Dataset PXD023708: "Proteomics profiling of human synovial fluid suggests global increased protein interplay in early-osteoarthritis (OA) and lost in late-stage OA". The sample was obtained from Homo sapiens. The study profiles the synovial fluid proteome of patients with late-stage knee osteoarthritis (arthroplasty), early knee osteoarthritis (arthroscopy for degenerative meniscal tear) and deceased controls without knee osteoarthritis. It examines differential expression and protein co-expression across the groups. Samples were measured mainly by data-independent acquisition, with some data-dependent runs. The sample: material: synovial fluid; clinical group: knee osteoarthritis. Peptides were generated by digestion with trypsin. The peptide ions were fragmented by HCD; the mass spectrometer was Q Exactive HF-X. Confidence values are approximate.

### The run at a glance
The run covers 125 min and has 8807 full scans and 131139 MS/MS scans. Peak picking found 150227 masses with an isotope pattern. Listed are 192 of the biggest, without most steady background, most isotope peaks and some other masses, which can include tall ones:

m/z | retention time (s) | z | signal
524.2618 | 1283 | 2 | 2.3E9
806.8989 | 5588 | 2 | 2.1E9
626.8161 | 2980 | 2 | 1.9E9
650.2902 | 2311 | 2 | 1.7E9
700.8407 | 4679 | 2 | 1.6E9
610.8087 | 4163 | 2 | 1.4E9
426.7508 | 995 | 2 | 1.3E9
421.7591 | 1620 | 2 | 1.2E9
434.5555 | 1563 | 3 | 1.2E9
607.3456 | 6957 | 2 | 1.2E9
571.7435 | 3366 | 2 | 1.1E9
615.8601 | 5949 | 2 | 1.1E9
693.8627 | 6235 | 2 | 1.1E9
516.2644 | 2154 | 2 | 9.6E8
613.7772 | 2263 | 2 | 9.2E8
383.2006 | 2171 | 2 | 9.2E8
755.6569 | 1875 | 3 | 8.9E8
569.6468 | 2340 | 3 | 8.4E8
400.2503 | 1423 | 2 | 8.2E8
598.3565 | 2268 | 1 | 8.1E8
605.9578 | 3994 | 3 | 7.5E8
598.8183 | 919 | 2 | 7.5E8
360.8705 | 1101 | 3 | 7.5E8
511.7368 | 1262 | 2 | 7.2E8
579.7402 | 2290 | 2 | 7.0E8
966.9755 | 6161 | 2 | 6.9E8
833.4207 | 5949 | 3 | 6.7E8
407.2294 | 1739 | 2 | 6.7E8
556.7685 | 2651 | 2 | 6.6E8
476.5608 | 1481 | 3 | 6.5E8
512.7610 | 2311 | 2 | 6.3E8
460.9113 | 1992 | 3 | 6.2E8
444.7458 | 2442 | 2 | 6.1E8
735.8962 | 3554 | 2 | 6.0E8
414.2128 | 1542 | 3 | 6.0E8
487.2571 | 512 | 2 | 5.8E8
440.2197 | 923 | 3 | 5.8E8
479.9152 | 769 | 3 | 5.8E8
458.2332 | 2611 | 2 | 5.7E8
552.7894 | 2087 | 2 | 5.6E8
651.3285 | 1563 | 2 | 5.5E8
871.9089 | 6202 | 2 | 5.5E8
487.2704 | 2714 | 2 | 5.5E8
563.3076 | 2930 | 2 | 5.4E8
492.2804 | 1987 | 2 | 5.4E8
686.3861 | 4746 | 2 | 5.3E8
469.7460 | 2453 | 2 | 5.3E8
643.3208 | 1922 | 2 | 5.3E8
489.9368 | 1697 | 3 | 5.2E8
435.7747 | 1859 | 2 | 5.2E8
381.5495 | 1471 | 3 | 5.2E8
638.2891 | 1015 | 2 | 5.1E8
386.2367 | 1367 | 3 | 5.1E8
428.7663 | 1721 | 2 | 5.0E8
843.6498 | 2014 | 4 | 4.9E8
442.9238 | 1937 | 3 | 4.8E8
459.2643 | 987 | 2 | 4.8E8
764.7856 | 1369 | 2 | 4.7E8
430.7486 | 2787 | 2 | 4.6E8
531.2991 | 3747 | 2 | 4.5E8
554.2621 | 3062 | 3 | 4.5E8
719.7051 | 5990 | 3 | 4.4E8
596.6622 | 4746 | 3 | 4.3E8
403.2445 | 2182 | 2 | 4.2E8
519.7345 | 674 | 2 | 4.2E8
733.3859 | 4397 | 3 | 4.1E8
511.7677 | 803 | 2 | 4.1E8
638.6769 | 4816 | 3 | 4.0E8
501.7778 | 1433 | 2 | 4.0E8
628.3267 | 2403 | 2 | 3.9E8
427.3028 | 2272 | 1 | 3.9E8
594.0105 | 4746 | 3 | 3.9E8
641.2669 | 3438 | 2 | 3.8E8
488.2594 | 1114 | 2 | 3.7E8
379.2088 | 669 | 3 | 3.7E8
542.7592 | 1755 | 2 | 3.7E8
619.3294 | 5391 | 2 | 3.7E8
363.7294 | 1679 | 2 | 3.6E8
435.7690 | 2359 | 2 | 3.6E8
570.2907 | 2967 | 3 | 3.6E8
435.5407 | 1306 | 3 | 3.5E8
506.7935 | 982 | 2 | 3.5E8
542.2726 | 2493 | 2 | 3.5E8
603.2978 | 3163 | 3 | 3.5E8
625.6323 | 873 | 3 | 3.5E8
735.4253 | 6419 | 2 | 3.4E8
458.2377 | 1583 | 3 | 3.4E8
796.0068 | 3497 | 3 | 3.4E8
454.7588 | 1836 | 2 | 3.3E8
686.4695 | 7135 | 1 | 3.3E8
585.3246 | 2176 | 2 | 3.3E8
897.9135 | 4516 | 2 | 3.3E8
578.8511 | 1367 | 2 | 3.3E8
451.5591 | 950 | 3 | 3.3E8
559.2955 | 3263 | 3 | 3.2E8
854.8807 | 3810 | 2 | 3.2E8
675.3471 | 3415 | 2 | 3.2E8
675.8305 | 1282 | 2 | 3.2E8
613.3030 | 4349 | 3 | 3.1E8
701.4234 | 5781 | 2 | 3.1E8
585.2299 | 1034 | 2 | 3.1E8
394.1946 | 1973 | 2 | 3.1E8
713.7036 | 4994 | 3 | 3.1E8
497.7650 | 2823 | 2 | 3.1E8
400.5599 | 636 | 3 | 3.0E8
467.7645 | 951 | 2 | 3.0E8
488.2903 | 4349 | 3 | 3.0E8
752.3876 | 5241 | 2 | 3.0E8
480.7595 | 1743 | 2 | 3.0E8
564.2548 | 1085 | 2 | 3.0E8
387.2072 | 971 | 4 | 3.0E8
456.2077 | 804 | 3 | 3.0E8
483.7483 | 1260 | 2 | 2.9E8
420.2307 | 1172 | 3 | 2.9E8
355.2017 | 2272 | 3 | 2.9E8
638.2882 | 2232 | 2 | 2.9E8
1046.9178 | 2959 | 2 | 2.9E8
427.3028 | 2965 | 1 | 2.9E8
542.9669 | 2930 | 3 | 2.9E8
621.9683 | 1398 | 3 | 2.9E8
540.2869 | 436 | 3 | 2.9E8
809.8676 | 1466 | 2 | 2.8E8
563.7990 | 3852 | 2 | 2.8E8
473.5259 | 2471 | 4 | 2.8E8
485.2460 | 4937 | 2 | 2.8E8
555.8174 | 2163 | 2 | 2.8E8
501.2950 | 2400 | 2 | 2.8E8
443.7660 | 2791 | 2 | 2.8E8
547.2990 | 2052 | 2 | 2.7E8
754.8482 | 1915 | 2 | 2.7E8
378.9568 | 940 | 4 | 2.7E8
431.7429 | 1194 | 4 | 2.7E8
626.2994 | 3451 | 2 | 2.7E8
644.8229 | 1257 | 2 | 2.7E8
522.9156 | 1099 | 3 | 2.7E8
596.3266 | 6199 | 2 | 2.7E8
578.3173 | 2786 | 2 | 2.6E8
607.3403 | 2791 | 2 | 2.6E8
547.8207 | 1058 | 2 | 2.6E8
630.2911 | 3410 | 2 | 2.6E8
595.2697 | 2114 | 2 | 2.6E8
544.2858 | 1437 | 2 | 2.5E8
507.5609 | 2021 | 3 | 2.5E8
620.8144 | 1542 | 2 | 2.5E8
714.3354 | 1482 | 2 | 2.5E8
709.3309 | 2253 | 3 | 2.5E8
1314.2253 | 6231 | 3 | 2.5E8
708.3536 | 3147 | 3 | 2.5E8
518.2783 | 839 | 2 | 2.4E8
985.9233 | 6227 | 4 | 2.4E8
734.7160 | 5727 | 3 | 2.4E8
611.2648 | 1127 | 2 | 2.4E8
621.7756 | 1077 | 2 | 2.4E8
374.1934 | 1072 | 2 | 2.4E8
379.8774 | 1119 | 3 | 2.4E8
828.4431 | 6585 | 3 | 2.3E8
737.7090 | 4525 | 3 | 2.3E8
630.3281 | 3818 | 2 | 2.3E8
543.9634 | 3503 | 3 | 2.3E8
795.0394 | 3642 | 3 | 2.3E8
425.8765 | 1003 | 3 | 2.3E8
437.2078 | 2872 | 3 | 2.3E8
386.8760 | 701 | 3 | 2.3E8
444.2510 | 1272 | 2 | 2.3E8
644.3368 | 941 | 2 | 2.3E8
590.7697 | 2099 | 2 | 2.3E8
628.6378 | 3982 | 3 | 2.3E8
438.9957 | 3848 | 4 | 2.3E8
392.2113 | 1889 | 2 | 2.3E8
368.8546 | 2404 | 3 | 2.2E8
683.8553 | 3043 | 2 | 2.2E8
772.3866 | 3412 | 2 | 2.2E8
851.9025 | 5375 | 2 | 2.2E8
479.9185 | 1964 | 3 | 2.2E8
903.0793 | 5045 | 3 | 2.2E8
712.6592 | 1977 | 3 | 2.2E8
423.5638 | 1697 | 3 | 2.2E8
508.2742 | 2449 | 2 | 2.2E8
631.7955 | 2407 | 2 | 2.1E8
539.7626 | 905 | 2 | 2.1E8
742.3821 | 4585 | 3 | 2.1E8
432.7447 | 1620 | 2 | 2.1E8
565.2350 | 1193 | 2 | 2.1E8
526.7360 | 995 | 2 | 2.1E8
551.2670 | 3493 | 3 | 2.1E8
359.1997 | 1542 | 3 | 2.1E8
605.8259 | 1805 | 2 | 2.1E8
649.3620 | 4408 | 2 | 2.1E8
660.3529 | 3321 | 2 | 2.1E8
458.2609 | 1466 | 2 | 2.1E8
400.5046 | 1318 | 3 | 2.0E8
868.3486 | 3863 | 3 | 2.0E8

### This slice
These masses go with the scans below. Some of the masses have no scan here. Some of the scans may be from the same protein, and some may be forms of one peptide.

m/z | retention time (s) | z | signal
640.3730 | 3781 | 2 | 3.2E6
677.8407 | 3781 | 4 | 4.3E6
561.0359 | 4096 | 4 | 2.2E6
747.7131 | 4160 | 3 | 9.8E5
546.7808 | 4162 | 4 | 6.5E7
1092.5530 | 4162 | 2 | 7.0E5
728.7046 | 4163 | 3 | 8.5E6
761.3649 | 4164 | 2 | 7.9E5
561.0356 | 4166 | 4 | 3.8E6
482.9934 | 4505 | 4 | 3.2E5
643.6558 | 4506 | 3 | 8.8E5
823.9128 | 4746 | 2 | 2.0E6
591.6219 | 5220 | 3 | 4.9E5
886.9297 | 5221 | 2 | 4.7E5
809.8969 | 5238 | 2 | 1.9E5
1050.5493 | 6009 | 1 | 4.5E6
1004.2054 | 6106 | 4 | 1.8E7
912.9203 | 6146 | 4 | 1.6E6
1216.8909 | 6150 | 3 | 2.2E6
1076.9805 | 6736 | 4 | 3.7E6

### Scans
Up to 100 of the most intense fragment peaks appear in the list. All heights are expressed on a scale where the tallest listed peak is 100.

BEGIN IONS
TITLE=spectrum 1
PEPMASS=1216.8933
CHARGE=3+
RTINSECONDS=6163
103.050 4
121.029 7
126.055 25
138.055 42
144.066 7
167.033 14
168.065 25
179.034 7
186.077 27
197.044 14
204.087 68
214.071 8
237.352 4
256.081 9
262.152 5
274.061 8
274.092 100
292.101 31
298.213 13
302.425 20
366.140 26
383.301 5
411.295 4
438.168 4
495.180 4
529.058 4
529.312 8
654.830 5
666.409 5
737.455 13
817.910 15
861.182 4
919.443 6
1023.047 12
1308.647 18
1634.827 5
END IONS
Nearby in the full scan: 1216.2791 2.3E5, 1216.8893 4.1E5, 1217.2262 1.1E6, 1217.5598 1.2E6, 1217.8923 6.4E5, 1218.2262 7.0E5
Rank 1: no confident match

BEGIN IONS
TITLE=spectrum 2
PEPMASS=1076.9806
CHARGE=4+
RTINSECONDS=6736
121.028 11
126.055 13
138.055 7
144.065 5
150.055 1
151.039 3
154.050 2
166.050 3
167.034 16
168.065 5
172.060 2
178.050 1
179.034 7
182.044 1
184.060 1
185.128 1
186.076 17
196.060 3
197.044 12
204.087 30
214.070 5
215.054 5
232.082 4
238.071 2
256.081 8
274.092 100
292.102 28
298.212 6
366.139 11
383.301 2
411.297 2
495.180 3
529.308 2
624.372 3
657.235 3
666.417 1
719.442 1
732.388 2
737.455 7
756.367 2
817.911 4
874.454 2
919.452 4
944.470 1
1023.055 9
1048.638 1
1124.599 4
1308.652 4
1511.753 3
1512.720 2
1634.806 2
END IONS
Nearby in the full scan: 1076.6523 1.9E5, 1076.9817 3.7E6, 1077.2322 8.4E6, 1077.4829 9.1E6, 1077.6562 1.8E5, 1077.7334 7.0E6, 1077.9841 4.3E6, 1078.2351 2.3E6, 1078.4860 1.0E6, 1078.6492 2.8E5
Rank 1: not identified

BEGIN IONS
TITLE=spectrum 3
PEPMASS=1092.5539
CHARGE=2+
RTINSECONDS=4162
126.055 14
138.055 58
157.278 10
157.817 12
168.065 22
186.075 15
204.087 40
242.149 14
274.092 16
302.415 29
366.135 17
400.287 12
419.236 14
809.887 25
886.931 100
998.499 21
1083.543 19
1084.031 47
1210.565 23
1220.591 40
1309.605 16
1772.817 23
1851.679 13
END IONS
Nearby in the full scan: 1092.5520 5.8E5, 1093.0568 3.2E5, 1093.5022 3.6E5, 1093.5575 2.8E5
Rank 1: QLGLPGPPDVPDHAAYHPFR
How sure: good
Protein: Inter-alpha-trypsin inhibitor heavy chain H4 (ITIH4, Q14624)
Fragment ions:
m/z 419.236: y3
m/z 998.499: y8
m/z 1210.565: y10
m/z 809.887: y14^2
m/z 1772.817: y16
m/z 886.931: y16^2
m/z 242.149: b2
m/z 1083.543: precursor-H2O^2
m/z 1084.031: precursor-NH3^2

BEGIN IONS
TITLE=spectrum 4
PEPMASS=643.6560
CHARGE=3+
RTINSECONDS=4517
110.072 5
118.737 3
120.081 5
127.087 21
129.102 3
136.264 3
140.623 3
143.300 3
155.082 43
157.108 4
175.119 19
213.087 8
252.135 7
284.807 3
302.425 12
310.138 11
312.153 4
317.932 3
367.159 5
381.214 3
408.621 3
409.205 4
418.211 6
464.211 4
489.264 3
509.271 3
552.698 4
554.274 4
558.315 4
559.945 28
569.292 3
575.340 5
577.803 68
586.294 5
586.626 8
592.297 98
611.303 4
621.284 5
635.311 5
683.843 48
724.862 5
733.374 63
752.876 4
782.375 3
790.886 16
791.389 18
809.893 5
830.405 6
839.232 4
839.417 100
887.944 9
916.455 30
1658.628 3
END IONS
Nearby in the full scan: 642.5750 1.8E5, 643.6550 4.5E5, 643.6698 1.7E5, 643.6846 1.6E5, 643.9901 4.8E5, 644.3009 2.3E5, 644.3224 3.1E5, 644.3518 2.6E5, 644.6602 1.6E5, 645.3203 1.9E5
Rank 1: PGPPDVPDHAAYHPFRR
How sure: firm
Protein: Inter-alpha-trypsin inhibitor heavy chain H4 (ITIH4, Q14624)
Fragment ions:
m/z 175.119: y1
m/z 575.340: y4
m/z 509.271: y8^2
m/z 577.803: y9^2
m/z 635.311: y10^2
m/z 683.843: y11^2
m/z 733.374: y12^2
m/z 790.886: y13^2
m/z 839.417: y14^2
m/z 559.945: y14^3
m/z 887.944: y15^2
m/z 592.297: y15^3
m/z 916.455: y16^2
m/z 611.303: y16^3
m/z 155.082: b2
m/z 252.135: b3
m/z 464.211: b5
m/z 157.108: y1-H2O
m/z 558.315: y4-NH3
m/z 569.292: y9-NH3^2
m/z 724.862: y12-NH3^2
m/z 782.375: y13-NH3^2
m/z 830.405: y14-H2O^2
m/z 127.087: a2
m/z 213.087: int. PD
m/z 310.138: int. PPD
m/z 312.153: int. PDV
m/z 367.159: int. GPPD
m/z 621.284: int. PPDVPD
m/z 110.072: imm(H)
m/z 120.081: imm(F)
m/z 791.389: y13^2 iso1

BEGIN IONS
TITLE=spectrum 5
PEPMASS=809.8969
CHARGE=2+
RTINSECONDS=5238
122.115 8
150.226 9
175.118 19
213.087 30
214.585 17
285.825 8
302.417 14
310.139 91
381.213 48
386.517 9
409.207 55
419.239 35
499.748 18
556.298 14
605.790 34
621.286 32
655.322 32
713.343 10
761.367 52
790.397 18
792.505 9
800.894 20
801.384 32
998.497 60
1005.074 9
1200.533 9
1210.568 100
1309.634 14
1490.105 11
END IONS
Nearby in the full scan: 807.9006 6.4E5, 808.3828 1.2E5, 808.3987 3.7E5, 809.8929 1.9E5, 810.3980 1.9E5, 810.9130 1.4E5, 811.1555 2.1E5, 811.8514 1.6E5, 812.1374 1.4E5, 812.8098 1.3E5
Against scan 3, this peptide measures about 565.31 Da lighter. Recurring here: scan 3's y3, y8 and y10.
Rank 1: PPDVPDHAAYHPFR
How sure: good
Protein: Inter-alpha-trypsin inhibitor heavy chain H4 (ITIH4, Q14624)
Fragment ions:
m/z 175.118: y1
m/z 419.239: y3
m/z 556.298: y4
m/z 790.397: y6
m/z 998.497: y8
m/z 499.748: y8^2
m/z 1210.568: y10
m/z 605.790: y10^2
m/z 1309.634: y11
m/z 655.322: y11^2
m/z 761.367: y13^2
m/z 310.139: b3
m/z 409.207: b4
m/z 621.286: b6
m/z 1200.533: b11
m/z 381.213: a4
m/z 213.087: int. PD

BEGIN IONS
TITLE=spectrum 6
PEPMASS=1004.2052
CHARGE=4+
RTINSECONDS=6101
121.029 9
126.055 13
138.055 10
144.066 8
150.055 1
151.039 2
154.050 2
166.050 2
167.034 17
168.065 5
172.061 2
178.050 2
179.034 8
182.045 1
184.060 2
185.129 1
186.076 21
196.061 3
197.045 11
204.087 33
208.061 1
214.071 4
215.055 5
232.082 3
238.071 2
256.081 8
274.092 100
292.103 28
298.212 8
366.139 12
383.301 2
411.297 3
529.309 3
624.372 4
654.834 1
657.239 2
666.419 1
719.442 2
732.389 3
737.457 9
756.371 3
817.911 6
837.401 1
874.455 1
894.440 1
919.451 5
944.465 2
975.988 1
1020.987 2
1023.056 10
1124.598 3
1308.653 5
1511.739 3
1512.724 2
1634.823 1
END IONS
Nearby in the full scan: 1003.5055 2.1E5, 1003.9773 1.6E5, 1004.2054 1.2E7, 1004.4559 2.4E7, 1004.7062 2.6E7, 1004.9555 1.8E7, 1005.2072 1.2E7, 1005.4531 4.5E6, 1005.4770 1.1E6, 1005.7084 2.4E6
Rank 1: unknown

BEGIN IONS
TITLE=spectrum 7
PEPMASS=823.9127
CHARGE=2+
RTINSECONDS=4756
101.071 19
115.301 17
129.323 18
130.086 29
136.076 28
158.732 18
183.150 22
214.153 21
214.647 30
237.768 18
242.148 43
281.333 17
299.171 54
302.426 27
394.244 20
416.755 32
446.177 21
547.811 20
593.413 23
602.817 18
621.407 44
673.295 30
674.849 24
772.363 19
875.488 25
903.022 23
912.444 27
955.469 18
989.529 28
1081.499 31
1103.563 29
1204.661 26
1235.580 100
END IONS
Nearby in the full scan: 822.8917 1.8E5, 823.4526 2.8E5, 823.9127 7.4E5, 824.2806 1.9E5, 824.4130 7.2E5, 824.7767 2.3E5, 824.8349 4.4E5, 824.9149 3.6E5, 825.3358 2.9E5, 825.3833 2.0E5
Rank 1: QLGLPGPPDVPDHAAY
How sure: good
Protein: Inter-alpha-trypsin inhibitor heavy chain H4 (ITIH4, Q14624)
Fragment ions:
m/z 673.295: y6
m/z 772.363: y7
m/z 1081.499: y10
m/z 1235.580: y12
m/z 242.148: b2
m/z 299.171: b3
m/z 394.244: b4-H2O
m/z 101.071: a1
m/z 214.153: a2
m/z 136.076: imm(Y)

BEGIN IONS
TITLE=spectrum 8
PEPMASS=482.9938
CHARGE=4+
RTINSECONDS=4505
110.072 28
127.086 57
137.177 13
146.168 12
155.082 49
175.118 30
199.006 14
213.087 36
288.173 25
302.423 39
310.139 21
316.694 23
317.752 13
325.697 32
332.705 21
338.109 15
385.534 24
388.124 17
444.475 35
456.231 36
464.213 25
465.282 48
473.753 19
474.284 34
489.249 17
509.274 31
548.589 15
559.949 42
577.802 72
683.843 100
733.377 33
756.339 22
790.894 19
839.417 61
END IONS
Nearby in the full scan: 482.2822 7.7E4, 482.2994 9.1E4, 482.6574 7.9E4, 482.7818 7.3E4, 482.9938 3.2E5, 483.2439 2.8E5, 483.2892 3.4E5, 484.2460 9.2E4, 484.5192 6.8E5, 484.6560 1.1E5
Same neutral mass as scan 4, in a different charge state and at about the same time. Shared peaks include scan 4's y1, y8^2, y9^2, y11^2, y12^2, y13^2, y14^2 and y14^3.
Rank 1: PGPPDVPDHAAYHPFRR
How sure: firm
Protein: Inter-alpha-trypsin inhibitor heavy chain H4 (ITIH4, Q14624)
Fragment ions:
m/z 175.118: y1
m/z 288.173: y4^2
m/z 473.753: y7^2
m/z 509.274: y8^2
m/z 577.802: y9^2
m/z 385.534: y9^3
m/z 683.843: y11^2
m/z 456.231: y11^3
m/z 733.377: y12^2
m/z 489.249: y12^3
m/z 790.894: y13^2
m/z 839.417: y14^2
m/z 559.949: y14^3
m/z 444.475: y15^4
m/z 155.082: b2
m/z 464.213: b5
m/z 127.086: a2
m/z 213.087: int. PD
m/z 310.139: int. PPD
m/z 110.072: imm(H)

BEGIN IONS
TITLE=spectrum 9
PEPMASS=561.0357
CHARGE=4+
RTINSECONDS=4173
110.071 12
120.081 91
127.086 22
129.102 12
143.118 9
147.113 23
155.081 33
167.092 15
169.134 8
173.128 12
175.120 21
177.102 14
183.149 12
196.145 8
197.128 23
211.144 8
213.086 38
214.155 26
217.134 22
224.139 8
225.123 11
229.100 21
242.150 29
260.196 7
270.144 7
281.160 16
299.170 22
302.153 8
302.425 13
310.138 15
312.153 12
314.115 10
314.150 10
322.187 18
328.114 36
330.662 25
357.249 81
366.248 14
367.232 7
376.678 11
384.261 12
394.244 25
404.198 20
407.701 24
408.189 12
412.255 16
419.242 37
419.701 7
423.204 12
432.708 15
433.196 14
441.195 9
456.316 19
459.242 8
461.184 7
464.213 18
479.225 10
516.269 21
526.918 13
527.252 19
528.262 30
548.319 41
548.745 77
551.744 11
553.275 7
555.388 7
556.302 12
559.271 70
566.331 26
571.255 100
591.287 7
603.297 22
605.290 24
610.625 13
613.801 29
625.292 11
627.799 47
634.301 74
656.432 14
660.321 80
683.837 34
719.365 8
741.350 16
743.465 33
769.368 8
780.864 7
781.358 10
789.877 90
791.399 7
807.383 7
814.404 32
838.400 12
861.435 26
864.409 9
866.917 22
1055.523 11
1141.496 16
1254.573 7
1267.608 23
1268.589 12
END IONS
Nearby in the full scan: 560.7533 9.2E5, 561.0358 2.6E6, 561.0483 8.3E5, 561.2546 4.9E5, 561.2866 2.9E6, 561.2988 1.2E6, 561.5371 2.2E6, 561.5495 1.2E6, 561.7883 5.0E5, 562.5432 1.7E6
Against scan 3, this peptide measures about 57.02 Da heavier. Shared peaks include that scan's b2 and y3. Shifted by that mass, divided by the ion's charge: that scan's y8 to 1055.523, y10 to 1267.608, y14^2 to 838.400.
Rank 1: QLGLPGPPDVPDH[Carbamidomethyl]AAYHPFR
How sure: good
Protein: Inter-alpha-trypsin inhibitor heavy chain H4 (ITIH4, Q14624)
Fragment ions:
m/z 175.120: y1
m/z 322.187: y2
m/z 419.242: y3
m/z 556.302: y4
m/z 719.365: y5
m/z 861.435: y7
m/z 1055.523: y8
m/z 528.262: y8^2
m/z 1267.608: y10
m/z 634.301: y10^2
m/z 423.204: y10^3
m/z 683.837: y11^2
m/z 741.350: y12^2
m/z 789.877: y13^2
m/z 526.918: y13^3
m/z 838.400: y14^2
m/z 559.271: y14^3
m/z 866.917: y15^2
m/z 610.625: y16^3
m/z 242.150: b2
m/z 299.170: b3
m/z 412.255: b4
m/z 566.331: b6
m/z 270.144: y4-NH3^2
m/z 625.292: y10-H2O^2
m/z 780.864: y13-H2O^2
m/z 781.358: y13-NH3^2
m/z 224.139: b2-H2O
m/z 225.123: b2-NH3
m/z 281.160: b3-H2O
m/z 394.244: b4-H2O
m/z 548.319: b6-H2O
m/z 214.155: a2
m/z 384.261: a4
m/z 127.086: int. PG-CO
m/z 155.081: int. PG
m/z 169.134: int. VP-CO
m/z 183.149: int. LP-CO
m/z 197.128: int. VP
m/z 211.144: int. LP
m/z 213.086: int. PD
m/z 310.138: int. PPD
m/z 312.153: int. PDV
m/z 464.213: int. PGPPD
m/z 110.071: imm(H)
m/z 120.081: imm(F)
m/z 527.252: y13^3 iso1

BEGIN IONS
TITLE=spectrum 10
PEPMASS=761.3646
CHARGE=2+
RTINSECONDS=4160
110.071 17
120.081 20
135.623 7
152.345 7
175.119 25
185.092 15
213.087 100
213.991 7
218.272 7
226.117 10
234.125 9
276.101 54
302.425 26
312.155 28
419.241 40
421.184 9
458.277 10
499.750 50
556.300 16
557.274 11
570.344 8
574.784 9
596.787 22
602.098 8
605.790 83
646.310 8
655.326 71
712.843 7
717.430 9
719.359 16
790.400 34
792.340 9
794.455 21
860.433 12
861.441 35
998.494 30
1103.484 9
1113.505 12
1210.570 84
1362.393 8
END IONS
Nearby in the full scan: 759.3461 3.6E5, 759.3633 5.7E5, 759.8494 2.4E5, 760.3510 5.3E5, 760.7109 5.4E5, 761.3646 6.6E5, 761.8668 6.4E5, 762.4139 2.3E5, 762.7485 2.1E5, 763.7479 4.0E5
Against scan 5, this peptide measures about 97.06 Da lighter. Recurring here: that scan's y3, y4, y6, y8, y8^2, y10, y10^2 and y11^2. Shifted by that mass, divided by the ion's charge: scan 5's b11 to 1103.484 (b10 here), y13^2 to 712.843 (y12^2 here).
Rank 1: PDVPDHAAYHPFR
How sure: firm
Protein: Inter-alpha-trypsin inhibitor heavy chain H4 (ITIH4, Q14624)
Fragment ions:
m/z 175.119: y1
m/z 419.241: y3
m/z 556.300: y4
m/z 719.359: y5
m/z 790.400: y6
m/z 861.441: y7
m/z 998.494: y8
m/z 499.750: y8^2
m/z 1210.570: y10
m/z 605.790: y10^2
m/z 655.326: y11^2
m/z 712.843: y12^2
m/z 213.087: b2
m/z 312.155: b3
m/z 1103.484: b10
m/z 596.787: y10-H2O^2
m/z 646.310: y11-H2O^2
m/z 185.092: a2
m/z 421.184: int. PDHA
m/z 110.071: imm(H)
m/z 120.081: imm(F)

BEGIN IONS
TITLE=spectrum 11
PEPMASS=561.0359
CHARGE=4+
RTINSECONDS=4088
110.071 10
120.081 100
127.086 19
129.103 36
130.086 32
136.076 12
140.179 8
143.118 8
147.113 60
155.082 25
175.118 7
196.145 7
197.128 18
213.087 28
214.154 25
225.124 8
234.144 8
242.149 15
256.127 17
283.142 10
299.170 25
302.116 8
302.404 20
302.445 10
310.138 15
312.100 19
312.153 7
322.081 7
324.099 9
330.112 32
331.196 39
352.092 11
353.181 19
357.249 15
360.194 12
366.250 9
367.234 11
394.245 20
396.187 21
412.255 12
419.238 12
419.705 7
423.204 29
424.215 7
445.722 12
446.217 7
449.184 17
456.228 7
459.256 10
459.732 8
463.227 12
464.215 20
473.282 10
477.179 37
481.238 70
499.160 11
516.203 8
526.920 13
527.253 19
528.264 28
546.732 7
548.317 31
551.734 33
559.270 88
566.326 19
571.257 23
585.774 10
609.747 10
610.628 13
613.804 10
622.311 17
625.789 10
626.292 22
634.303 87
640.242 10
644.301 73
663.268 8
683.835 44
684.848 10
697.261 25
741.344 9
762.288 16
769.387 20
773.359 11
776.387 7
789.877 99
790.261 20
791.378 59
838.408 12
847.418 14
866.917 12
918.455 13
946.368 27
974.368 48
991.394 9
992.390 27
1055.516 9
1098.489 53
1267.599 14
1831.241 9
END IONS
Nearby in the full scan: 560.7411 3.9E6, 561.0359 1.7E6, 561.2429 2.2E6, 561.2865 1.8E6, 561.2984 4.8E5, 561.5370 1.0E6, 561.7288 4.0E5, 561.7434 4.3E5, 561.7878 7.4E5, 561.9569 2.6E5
The same precursor as scan 9. A modification may sit on another residue here, which would move the fragments between the two sites. Recurring here: scan 9's y11^2, y12^2, y13^2, y13^3, y14^2, y14^3, y15^2 and y16^3.
Rank 1: QLGLPGPPDVPDHAAYH[Carbamidomethyl]PFR
How sure: fair
Protein: Inter-alpha-trypsin inhibitor heavy chain H4 (ITIH4, Q14624), if the peptide is right
Fragment ions:
m/z 175.118: y1
m/z 419.238: y3
m/z 776.387: y5
m/z 847.418: y6
m/z 424.215: y6^2
m/z 283.142: y6^3
m/z 918.455: y7
m/z 459.732: y7^2
m/z 1055.516: y8
m/z 528.264: y8^2
m/z 585.774: y9^2
m/z 1267.599: y10
m/z 634.303: y10^2
m/z 423.204: y10^3
m/z 683.835: y11^2
m/z 456.228: y11^3
m/z 741.344: y12^2
m/z 789.877: y13^2
m/z 526.920: y13^3
m/z 838.408: y14^2
m/z 559.270: y14^3
m/z 866.917: y15^2
m/z 610.628: y16^3
m/z 242.149: b2
m/z 299.170: b3
m/z 412.255: b4
m/z 566.326: b6
m/z 625.789: y10-NH3^2
m/z 225.124: b2-NH3
m/z 394.245: b4-H2O
m/z 548.317: b6-H2O
m/z 214.154: a2
m/z 310.138: int. PPD
m/z 312.153: int. PDV
m/z 464.215: int. PGPPD
m/z 110.071: imm(H)
m/z 120.081: imm(F)
m/z 136.076: imm(Y)
m/z 527.253: y13^3 iso1

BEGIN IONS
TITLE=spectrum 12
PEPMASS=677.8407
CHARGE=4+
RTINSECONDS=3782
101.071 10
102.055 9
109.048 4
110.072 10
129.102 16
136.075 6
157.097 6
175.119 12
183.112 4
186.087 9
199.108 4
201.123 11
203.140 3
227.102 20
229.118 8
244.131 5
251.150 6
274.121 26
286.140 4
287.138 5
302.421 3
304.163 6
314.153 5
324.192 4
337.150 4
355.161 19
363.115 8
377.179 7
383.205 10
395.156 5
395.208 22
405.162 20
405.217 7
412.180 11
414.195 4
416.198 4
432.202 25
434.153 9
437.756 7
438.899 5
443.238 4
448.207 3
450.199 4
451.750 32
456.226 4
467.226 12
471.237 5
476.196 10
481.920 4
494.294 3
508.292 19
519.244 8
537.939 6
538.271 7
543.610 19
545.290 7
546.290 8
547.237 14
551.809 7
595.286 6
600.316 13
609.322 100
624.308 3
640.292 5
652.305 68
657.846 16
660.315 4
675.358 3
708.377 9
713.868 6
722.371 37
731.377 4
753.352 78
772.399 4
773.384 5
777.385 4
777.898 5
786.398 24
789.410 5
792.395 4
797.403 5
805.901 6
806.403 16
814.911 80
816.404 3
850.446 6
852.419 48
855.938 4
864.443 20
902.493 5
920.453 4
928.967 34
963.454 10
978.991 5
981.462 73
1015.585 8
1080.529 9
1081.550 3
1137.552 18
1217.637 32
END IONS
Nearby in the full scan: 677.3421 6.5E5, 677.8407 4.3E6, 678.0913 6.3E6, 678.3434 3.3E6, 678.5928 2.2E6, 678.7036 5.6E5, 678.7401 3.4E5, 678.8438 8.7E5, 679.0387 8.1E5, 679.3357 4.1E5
Rank 1: HRQGPVNLLSDPEQGVEVTGQYER
How sure: firm
Protein: Inter-alpha-trypsin inhibitor heavy chain H4 (ITIH4, Q14624)
Fragment ions:
m/z 175.119: y1
m/z 304.163: y2
m/z 467.226: y3
m/z 595.286: y4
m/z 652.305: y5
m/z 753.352: y6
m/z 377.179: y6^2
m/z 852.419: y7
m/z 981.462: y8
m/z 1080.529: y9
m/z 1137.552: y10
m/z 789.410: b7
m/z 395.208: b7^2
m/z 902.493: b8
m/z 451.750: b8^2
m/z 1015.585: b9
m/z 508.292: b9^2
m/z 551.809: b10^2
m/z 1217.637: b11
m/z 609.322: b11^2
m/z 657.846: b12^2
m/z 438.899: b12^3
m/z 722.371: b13^2
m/z 481.920: b13^3
m/z 786.398: b14^2
m/z 814.911: b15^2
m/z 543.610: b15^3
m/z 864.443: b16^2
m/z 928.967: b17^2
m/z 287.138: y2-NH3
m/z 450.199: y3-NH3
m/z 963.454: y8-H2O
m/z 624.308: y11-H2O^2
m/z 443.238: b8-NH3^2
m/z 600.316: b11-H2O^2
m/z 805.901: b15-H2O^2
m/z 806.403: b15-NH3^2
m/z 855.938: b16-NH3^2
m/z 920.453: b17-NH3^2
m/z 129.102: int. GV-CO
m/z 157.097: int. GV
m/z 183.112: int. LS-H2O
m/z 186.087: int. QG
m/z 199.108: int. PE-CO
m/z 201.123: int. LS
m/z 227.102: int. PE
m/z 229.118: int. VE
m/z 286.140: int. GVE
m/z 337.150: int. PEQ-H2O
m/z 355.161: int. PEQ
m/z 412.180: int. PEQG
m/z 414.195: int. EQGV
m/z 640.292: int. PEQGVE
m/z 101.071: imm(Q)
m/z 102.055: imm(E)
m/z 110.072: imm(H)
m/z 136.075: imm(Y)

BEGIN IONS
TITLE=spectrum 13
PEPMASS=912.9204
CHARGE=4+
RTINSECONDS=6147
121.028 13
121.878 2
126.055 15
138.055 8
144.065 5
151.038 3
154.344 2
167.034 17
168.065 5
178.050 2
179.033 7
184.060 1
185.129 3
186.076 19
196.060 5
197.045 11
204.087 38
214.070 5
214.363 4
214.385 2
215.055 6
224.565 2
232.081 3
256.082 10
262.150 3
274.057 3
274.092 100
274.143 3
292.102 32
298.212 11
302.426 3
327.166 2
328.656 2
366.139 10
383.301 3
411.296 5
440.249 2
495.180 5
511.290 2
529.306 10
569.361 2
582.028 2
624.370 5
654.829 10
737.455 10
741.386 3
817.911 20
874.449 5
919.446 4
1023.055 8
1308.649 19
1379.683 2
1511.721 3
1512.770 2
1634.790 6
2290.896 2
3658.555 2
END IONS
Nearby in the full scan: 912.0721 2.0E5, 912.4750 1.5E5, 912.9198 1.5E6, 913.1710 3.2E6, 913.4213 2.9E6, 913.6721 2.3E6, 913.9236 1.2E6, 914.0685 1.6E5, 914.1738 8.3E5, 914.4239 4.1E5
Rank 1: LAILPASAPPATSNPDPAVSR and O-linked sugar of composition HexNAc2Hex2NeuAc3 (+1603.551 Da), position not fixed by the fragments
How sure: good
Protein: Inter-alpha-trypsin inhibitor heavy chain H4 (ITIH4, Q14624)
Fragment ions:
m/z 262.150: y2
m/z 529.306: y5
m/z 741.386: y7
m/z 1308.649: y13
m/z 654.829: y13^2
m/z 1379.683: y14
m/z 1634.790: y17
m/z 817.911: y17^2
m/z 874.449: y18^2
m/z 185.129: b2
m/z 298.212: b3
m/z 411.296: b4
m/z 737.455: b8
m/z 511.290: y5-H2O
m/z 383.301: a4
m/z 138.055: oxonium HexNAc fragment
m/z 144.065: oxonium HexNAc fragment
m/z 168.065: oxonium HexNAc-2H2O
m/z 186.076: oxonium HexNAc-H2O
m/z 204.087: oxonium HexNAc
m/z 274.092: oxonium NeuAc-H2O
m/z 292.102: oxonium NeuAc
m/z 366.139: oxonium HexHexNAc
m/z 1023.055: Y0^2
m/z 327.166: int. PASA

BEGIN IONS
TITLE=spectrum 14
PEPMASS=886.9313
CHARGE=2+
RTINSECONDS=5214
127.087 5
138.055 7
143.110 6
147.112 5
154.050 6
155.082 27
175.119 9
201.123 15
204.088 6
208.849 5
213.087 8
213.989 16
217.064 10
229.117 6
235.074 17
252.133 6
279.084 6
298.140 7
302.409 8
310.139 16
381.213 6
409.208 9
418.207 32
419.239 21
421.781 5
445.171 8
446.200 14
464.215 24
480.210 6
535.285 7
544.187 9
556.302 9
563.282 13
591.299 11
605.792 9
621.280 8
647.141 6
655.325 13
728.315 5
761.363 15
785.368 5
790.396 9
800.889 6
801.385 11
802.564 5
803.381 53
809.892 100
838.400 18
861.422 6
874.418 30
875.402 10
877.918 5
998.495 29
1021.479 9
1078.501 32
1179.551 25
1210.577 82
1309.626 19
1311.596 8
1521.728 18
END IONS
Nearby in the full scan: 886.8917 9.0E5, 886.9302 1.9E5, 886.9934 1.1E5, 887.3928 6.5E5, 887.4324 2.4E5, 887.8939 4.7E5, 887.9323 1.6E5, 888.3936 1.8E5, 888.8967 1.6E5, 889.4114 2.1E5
Against scan 5, this peptide measures about 154.07 Da heavier. The peaks in common include that scan's y4, y6, y8, y10, y10^2, y11, y11^2 and y13^2. Moved by the same mass: that scan's b3 to 464.215 (b5 here), b4 to 563.282 (b6 here).
Rank 1: PGPPDVPDHAAYHPFR
How sure: firm
Protein: Inter-alpha-trypsin inhibitor heavy chain H4 (ITIH4, Q14624)
Fragment ions:
m/z 175.119: y1
m/z 419.239: y3
m/z 556.302: y4
m/z 790.396: y6
m/z 998.495: y8
m/z 1210.577: y10
m/z 605.792: y10^2
m/z 1309.626: y11
m/z 655.325: y11^2
m/z 1521.728: y13
m/z 761.363: y13^2
m/z 809.892: y14^2
m/z 838.400: y15^2
m/z 155.082: b2
m/z 252.133: b3
m/z 464.215: b5
m/z 563.282: b6
m/z 800.889: y14-H2O^2
m/z 801.385: y14-NH3^2
m/z 446.200: b5-H2O
m/z 127.087: a2
m/z 535.285: a6
m/z 877.918: precursor-H2O^2
m/z 213.087: int. PD
m/z 310.139: int. PPD
m/z 409.208: int. PPDV

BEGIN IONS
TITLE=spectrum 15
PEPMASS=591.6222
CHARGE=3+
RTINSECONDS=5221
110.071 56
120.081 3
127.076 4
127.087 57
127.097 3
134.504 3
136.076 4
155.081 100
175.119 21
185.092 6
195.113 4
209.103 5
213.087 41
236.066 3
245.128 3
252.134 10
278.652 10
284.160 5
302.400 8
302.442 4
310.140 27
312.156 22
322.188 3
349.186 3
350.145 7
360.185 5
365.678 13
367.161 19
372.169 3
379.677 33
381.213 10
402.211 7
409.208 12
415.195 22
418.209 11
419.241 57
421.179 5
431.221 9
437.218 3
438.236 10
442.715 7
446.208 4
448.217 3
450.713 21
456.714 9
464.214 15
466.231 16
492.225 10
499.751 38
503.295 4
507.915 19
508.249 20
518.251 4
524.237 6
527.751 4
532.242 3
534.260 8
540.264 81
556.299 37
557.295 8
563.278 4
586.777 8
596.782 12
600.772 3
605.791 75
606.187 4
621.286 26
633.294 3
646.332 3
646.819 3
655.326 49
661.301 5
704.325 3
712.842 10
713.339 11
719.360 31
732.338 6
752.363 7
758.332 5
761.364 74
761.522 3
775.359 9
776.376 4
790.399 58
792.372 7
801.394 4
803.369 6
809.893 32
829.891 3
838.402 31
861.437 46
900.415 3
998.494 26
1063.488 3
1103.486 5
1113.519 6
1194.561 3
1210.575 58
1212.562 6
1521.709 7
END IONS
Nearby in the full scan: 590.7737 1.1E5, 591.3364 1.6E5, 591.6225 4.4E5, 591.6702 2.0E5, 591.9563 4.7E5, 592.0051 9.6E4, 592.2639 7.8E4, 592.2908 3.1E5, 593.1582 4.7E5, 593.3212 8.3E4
The same neutral mass as scan 14, in a different charge state and at about the same time. Recurring here: that scan's y8, y10, y10^2, y11^2, y13, y13^2, y14^2 and y15^2.
Rank 1: PGPPDVPDHAAYHPFR
How sure: firm
Protein: Inter-alpha-trypsin inhibitor heavy chain H4 (ITIH4, Q14624)
Fragment ions:
m/z 175.119: y1
m/z 322.188: y2
m/z 419.241: y3
m/z 556.299: y4
m/z 278.652: y4^2
m/z 719.360: y5
m/z 360.185: y5^2
m/z 790.399: y6
m/z 861.437: y7
m/z 431.221: y7^2
m/z 998.494: y8
m/z 499.751: y8^2
m/z 1113.519: y9
m/z 1210.575: y10
m/z 605.791: y10^2
m/z 655.326: y11^2
m/z 712.842: y12^2
m/z 1521.709: y13
m/z 761.364: y13^2
m/z 507.915: y13^3
m/z 809.893: y14^2
m/z 540.264: y14^3
m/z 838.402: y15^2
m/z 155.081: b2
m/z 252.134: b3
m/z 349.186: b4
m/z 464.214: b5
m/z 563.278: b6
m/z 775.359: b8
m/z 456.714: b9^2
m/z 527.751: b11^2
m/z 402.211: y3-NH3
m/z 596.782: y10-H2O^2
m/z 704.325: y12-NH3^2
m/z 752.363: y13-H2O^2
m/z 829.891: y15-NH3^2
m/z 446.208: b5-H2O
m/z 127.087: a2
m/z 185.092: int. PD-CO
m/z 195.113: int. PP
m/z 209.103: int. HA
m/z 213.087: int. PD
m/z 245.128: int. PF
m/z 310.140: int. PPD
m/z 312.156: int. PDV
m/z 350.145: int. PDH
m/z 367.161: int. GPPD
m/z 372.169: int. AYH
m/z 409.208: int. PPDV
m/z 421.179: int. PDHA
m/z 524.237: int. PDVPD
m/z 621.286: int. PPDVPD
m/z 110.071: imm(H)
m/z 120.081: imm(F)
m/z 136.076: imm(Y)
m/z 508.249: y13^3 iso1
m/z 713.339: y12^2 iso1

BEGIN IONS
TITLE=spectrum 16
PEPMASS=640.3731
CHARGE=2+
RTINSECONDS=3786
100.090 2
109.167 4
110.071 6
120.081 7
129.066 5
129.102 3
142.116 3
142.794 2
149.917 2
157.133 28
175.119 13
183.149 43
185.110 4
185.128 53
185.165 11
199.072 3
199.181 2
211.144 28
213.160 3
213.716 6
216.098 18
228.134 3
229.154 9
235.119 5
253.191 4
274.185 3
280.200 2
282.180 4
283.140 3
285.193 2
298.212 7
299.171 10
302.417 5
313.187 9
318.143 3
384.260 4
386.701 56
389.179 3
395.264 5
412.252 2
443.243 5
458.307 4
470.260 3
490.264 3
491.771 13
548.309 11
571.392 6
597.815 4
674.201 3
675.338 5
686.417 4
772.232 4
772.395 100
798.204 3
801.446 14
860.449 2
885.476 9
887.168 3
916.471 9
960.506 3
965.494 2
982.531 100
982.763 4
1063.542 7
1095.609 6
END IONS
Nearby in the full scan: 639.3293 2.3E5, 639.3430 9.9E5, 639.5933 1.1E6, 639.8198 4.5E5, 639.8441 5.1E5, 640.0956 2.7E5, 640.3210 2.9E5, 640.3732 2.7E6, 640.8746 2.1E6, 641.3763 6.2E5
Rank 1: AILPLPGQSVER
How sure: firm
Protein: Inter-alpha-trypsin inhibitor heavy chain H4 (ITIH4, Q14624)
Fragment ions:
m/z 175.119: y1
m/z 490.264: y4
m/z 675.338: y6
m/z 772.395: y7
m/z 386.701: y7^2
m/z 885.476: y8
m/z 443.243: y8^2
m/z 982.531: y9
m/z 491.771: y9^2
m/z 1095.609: y10
m/z 548.309: y10^2
m/z 185.128: b2
m/z 298.212: b3
m/z 395.264: b4
m/z 965.494: y9-NH3
m/z 280.200: b3-H2O
m/z 157.133: a2
m/z 183.149: int. LP-CO
m/z 211.144: int. LP
m/z 216.098: int. QS
m/z 283.140: int. PGQ

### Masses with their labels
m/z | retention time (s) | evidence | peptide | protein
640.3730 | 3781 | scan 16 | AILPLPGQSVER | ITIH4
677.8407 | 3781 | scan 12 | HRQGPVNLLSDPEQGVEVTGQYER | ITIH4
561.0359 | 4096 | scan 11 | QLGLPGPPDVPDHAAYH[Carbamidomethyl]PFR (uncertain) | ITIH4, if the peptide is right
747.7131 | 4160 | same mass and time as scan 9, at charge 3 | QLGLPGPPDVPDH[Carbamidomethyl]AAYHPFR | ITIH4
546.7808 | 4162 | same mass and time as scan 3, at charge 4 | QLGLPGPPDVPDHAAYHPFR | ITIH4
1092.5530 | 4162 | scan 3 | QLGLPGPPDVPDHAAYHPFR | ITIH4
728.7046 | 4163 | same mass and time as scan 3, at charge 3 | QLGLPGPPDVPDHAAYHPFR | ITIH4
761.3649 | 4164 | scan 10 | PDVPDHAAYHPFR | ITIH4
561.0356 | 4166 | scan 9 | QLGLPGPPDVPDH[Carbamidomethyl]AAYHPFR | ITIH4
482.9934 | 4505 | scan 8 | PGPPDVPDHAAYHPFRR | ITIH4
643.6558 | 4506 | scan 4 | PGPPDVPDHAAYHPFRR | ITIH4
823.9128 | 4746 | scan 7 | QLGLPGPPDVPDHAAY | ITIH4
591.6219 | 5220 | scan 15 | PGPPDVPDHAAYHPFR | ITIH4
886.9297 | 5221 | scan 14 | PGPPDVPDHAAYHPFR | ITIH4
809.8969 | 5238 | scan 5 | PPDVPDHAAYHPFR | ITIH4
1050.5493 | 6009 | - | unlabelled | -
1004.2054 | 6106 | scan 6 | unlabelled | -
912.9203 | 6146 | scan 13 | LAILPASAPPATSNPDPAVSR plus O-linked sugar of composition HexNAc2Hex2NeuAc3 (+1603.551 Da), site not determined | ITIH4
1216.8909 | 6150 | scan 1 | unlabelled | -
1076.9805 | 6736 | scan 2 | unlabelled | -

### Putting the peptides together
- Scans 3, 4, 5, 7, 8, 9, 10, 12, 13, 14, 15 and 16: 9 peptides of Inter-alpha-trypsin inhibitor heavy chain H4 (ITIH4, Q14624). These scans cover residues 669-710, 734-745 and 752-775 of its 930 residues. Scan 11 may belong here too.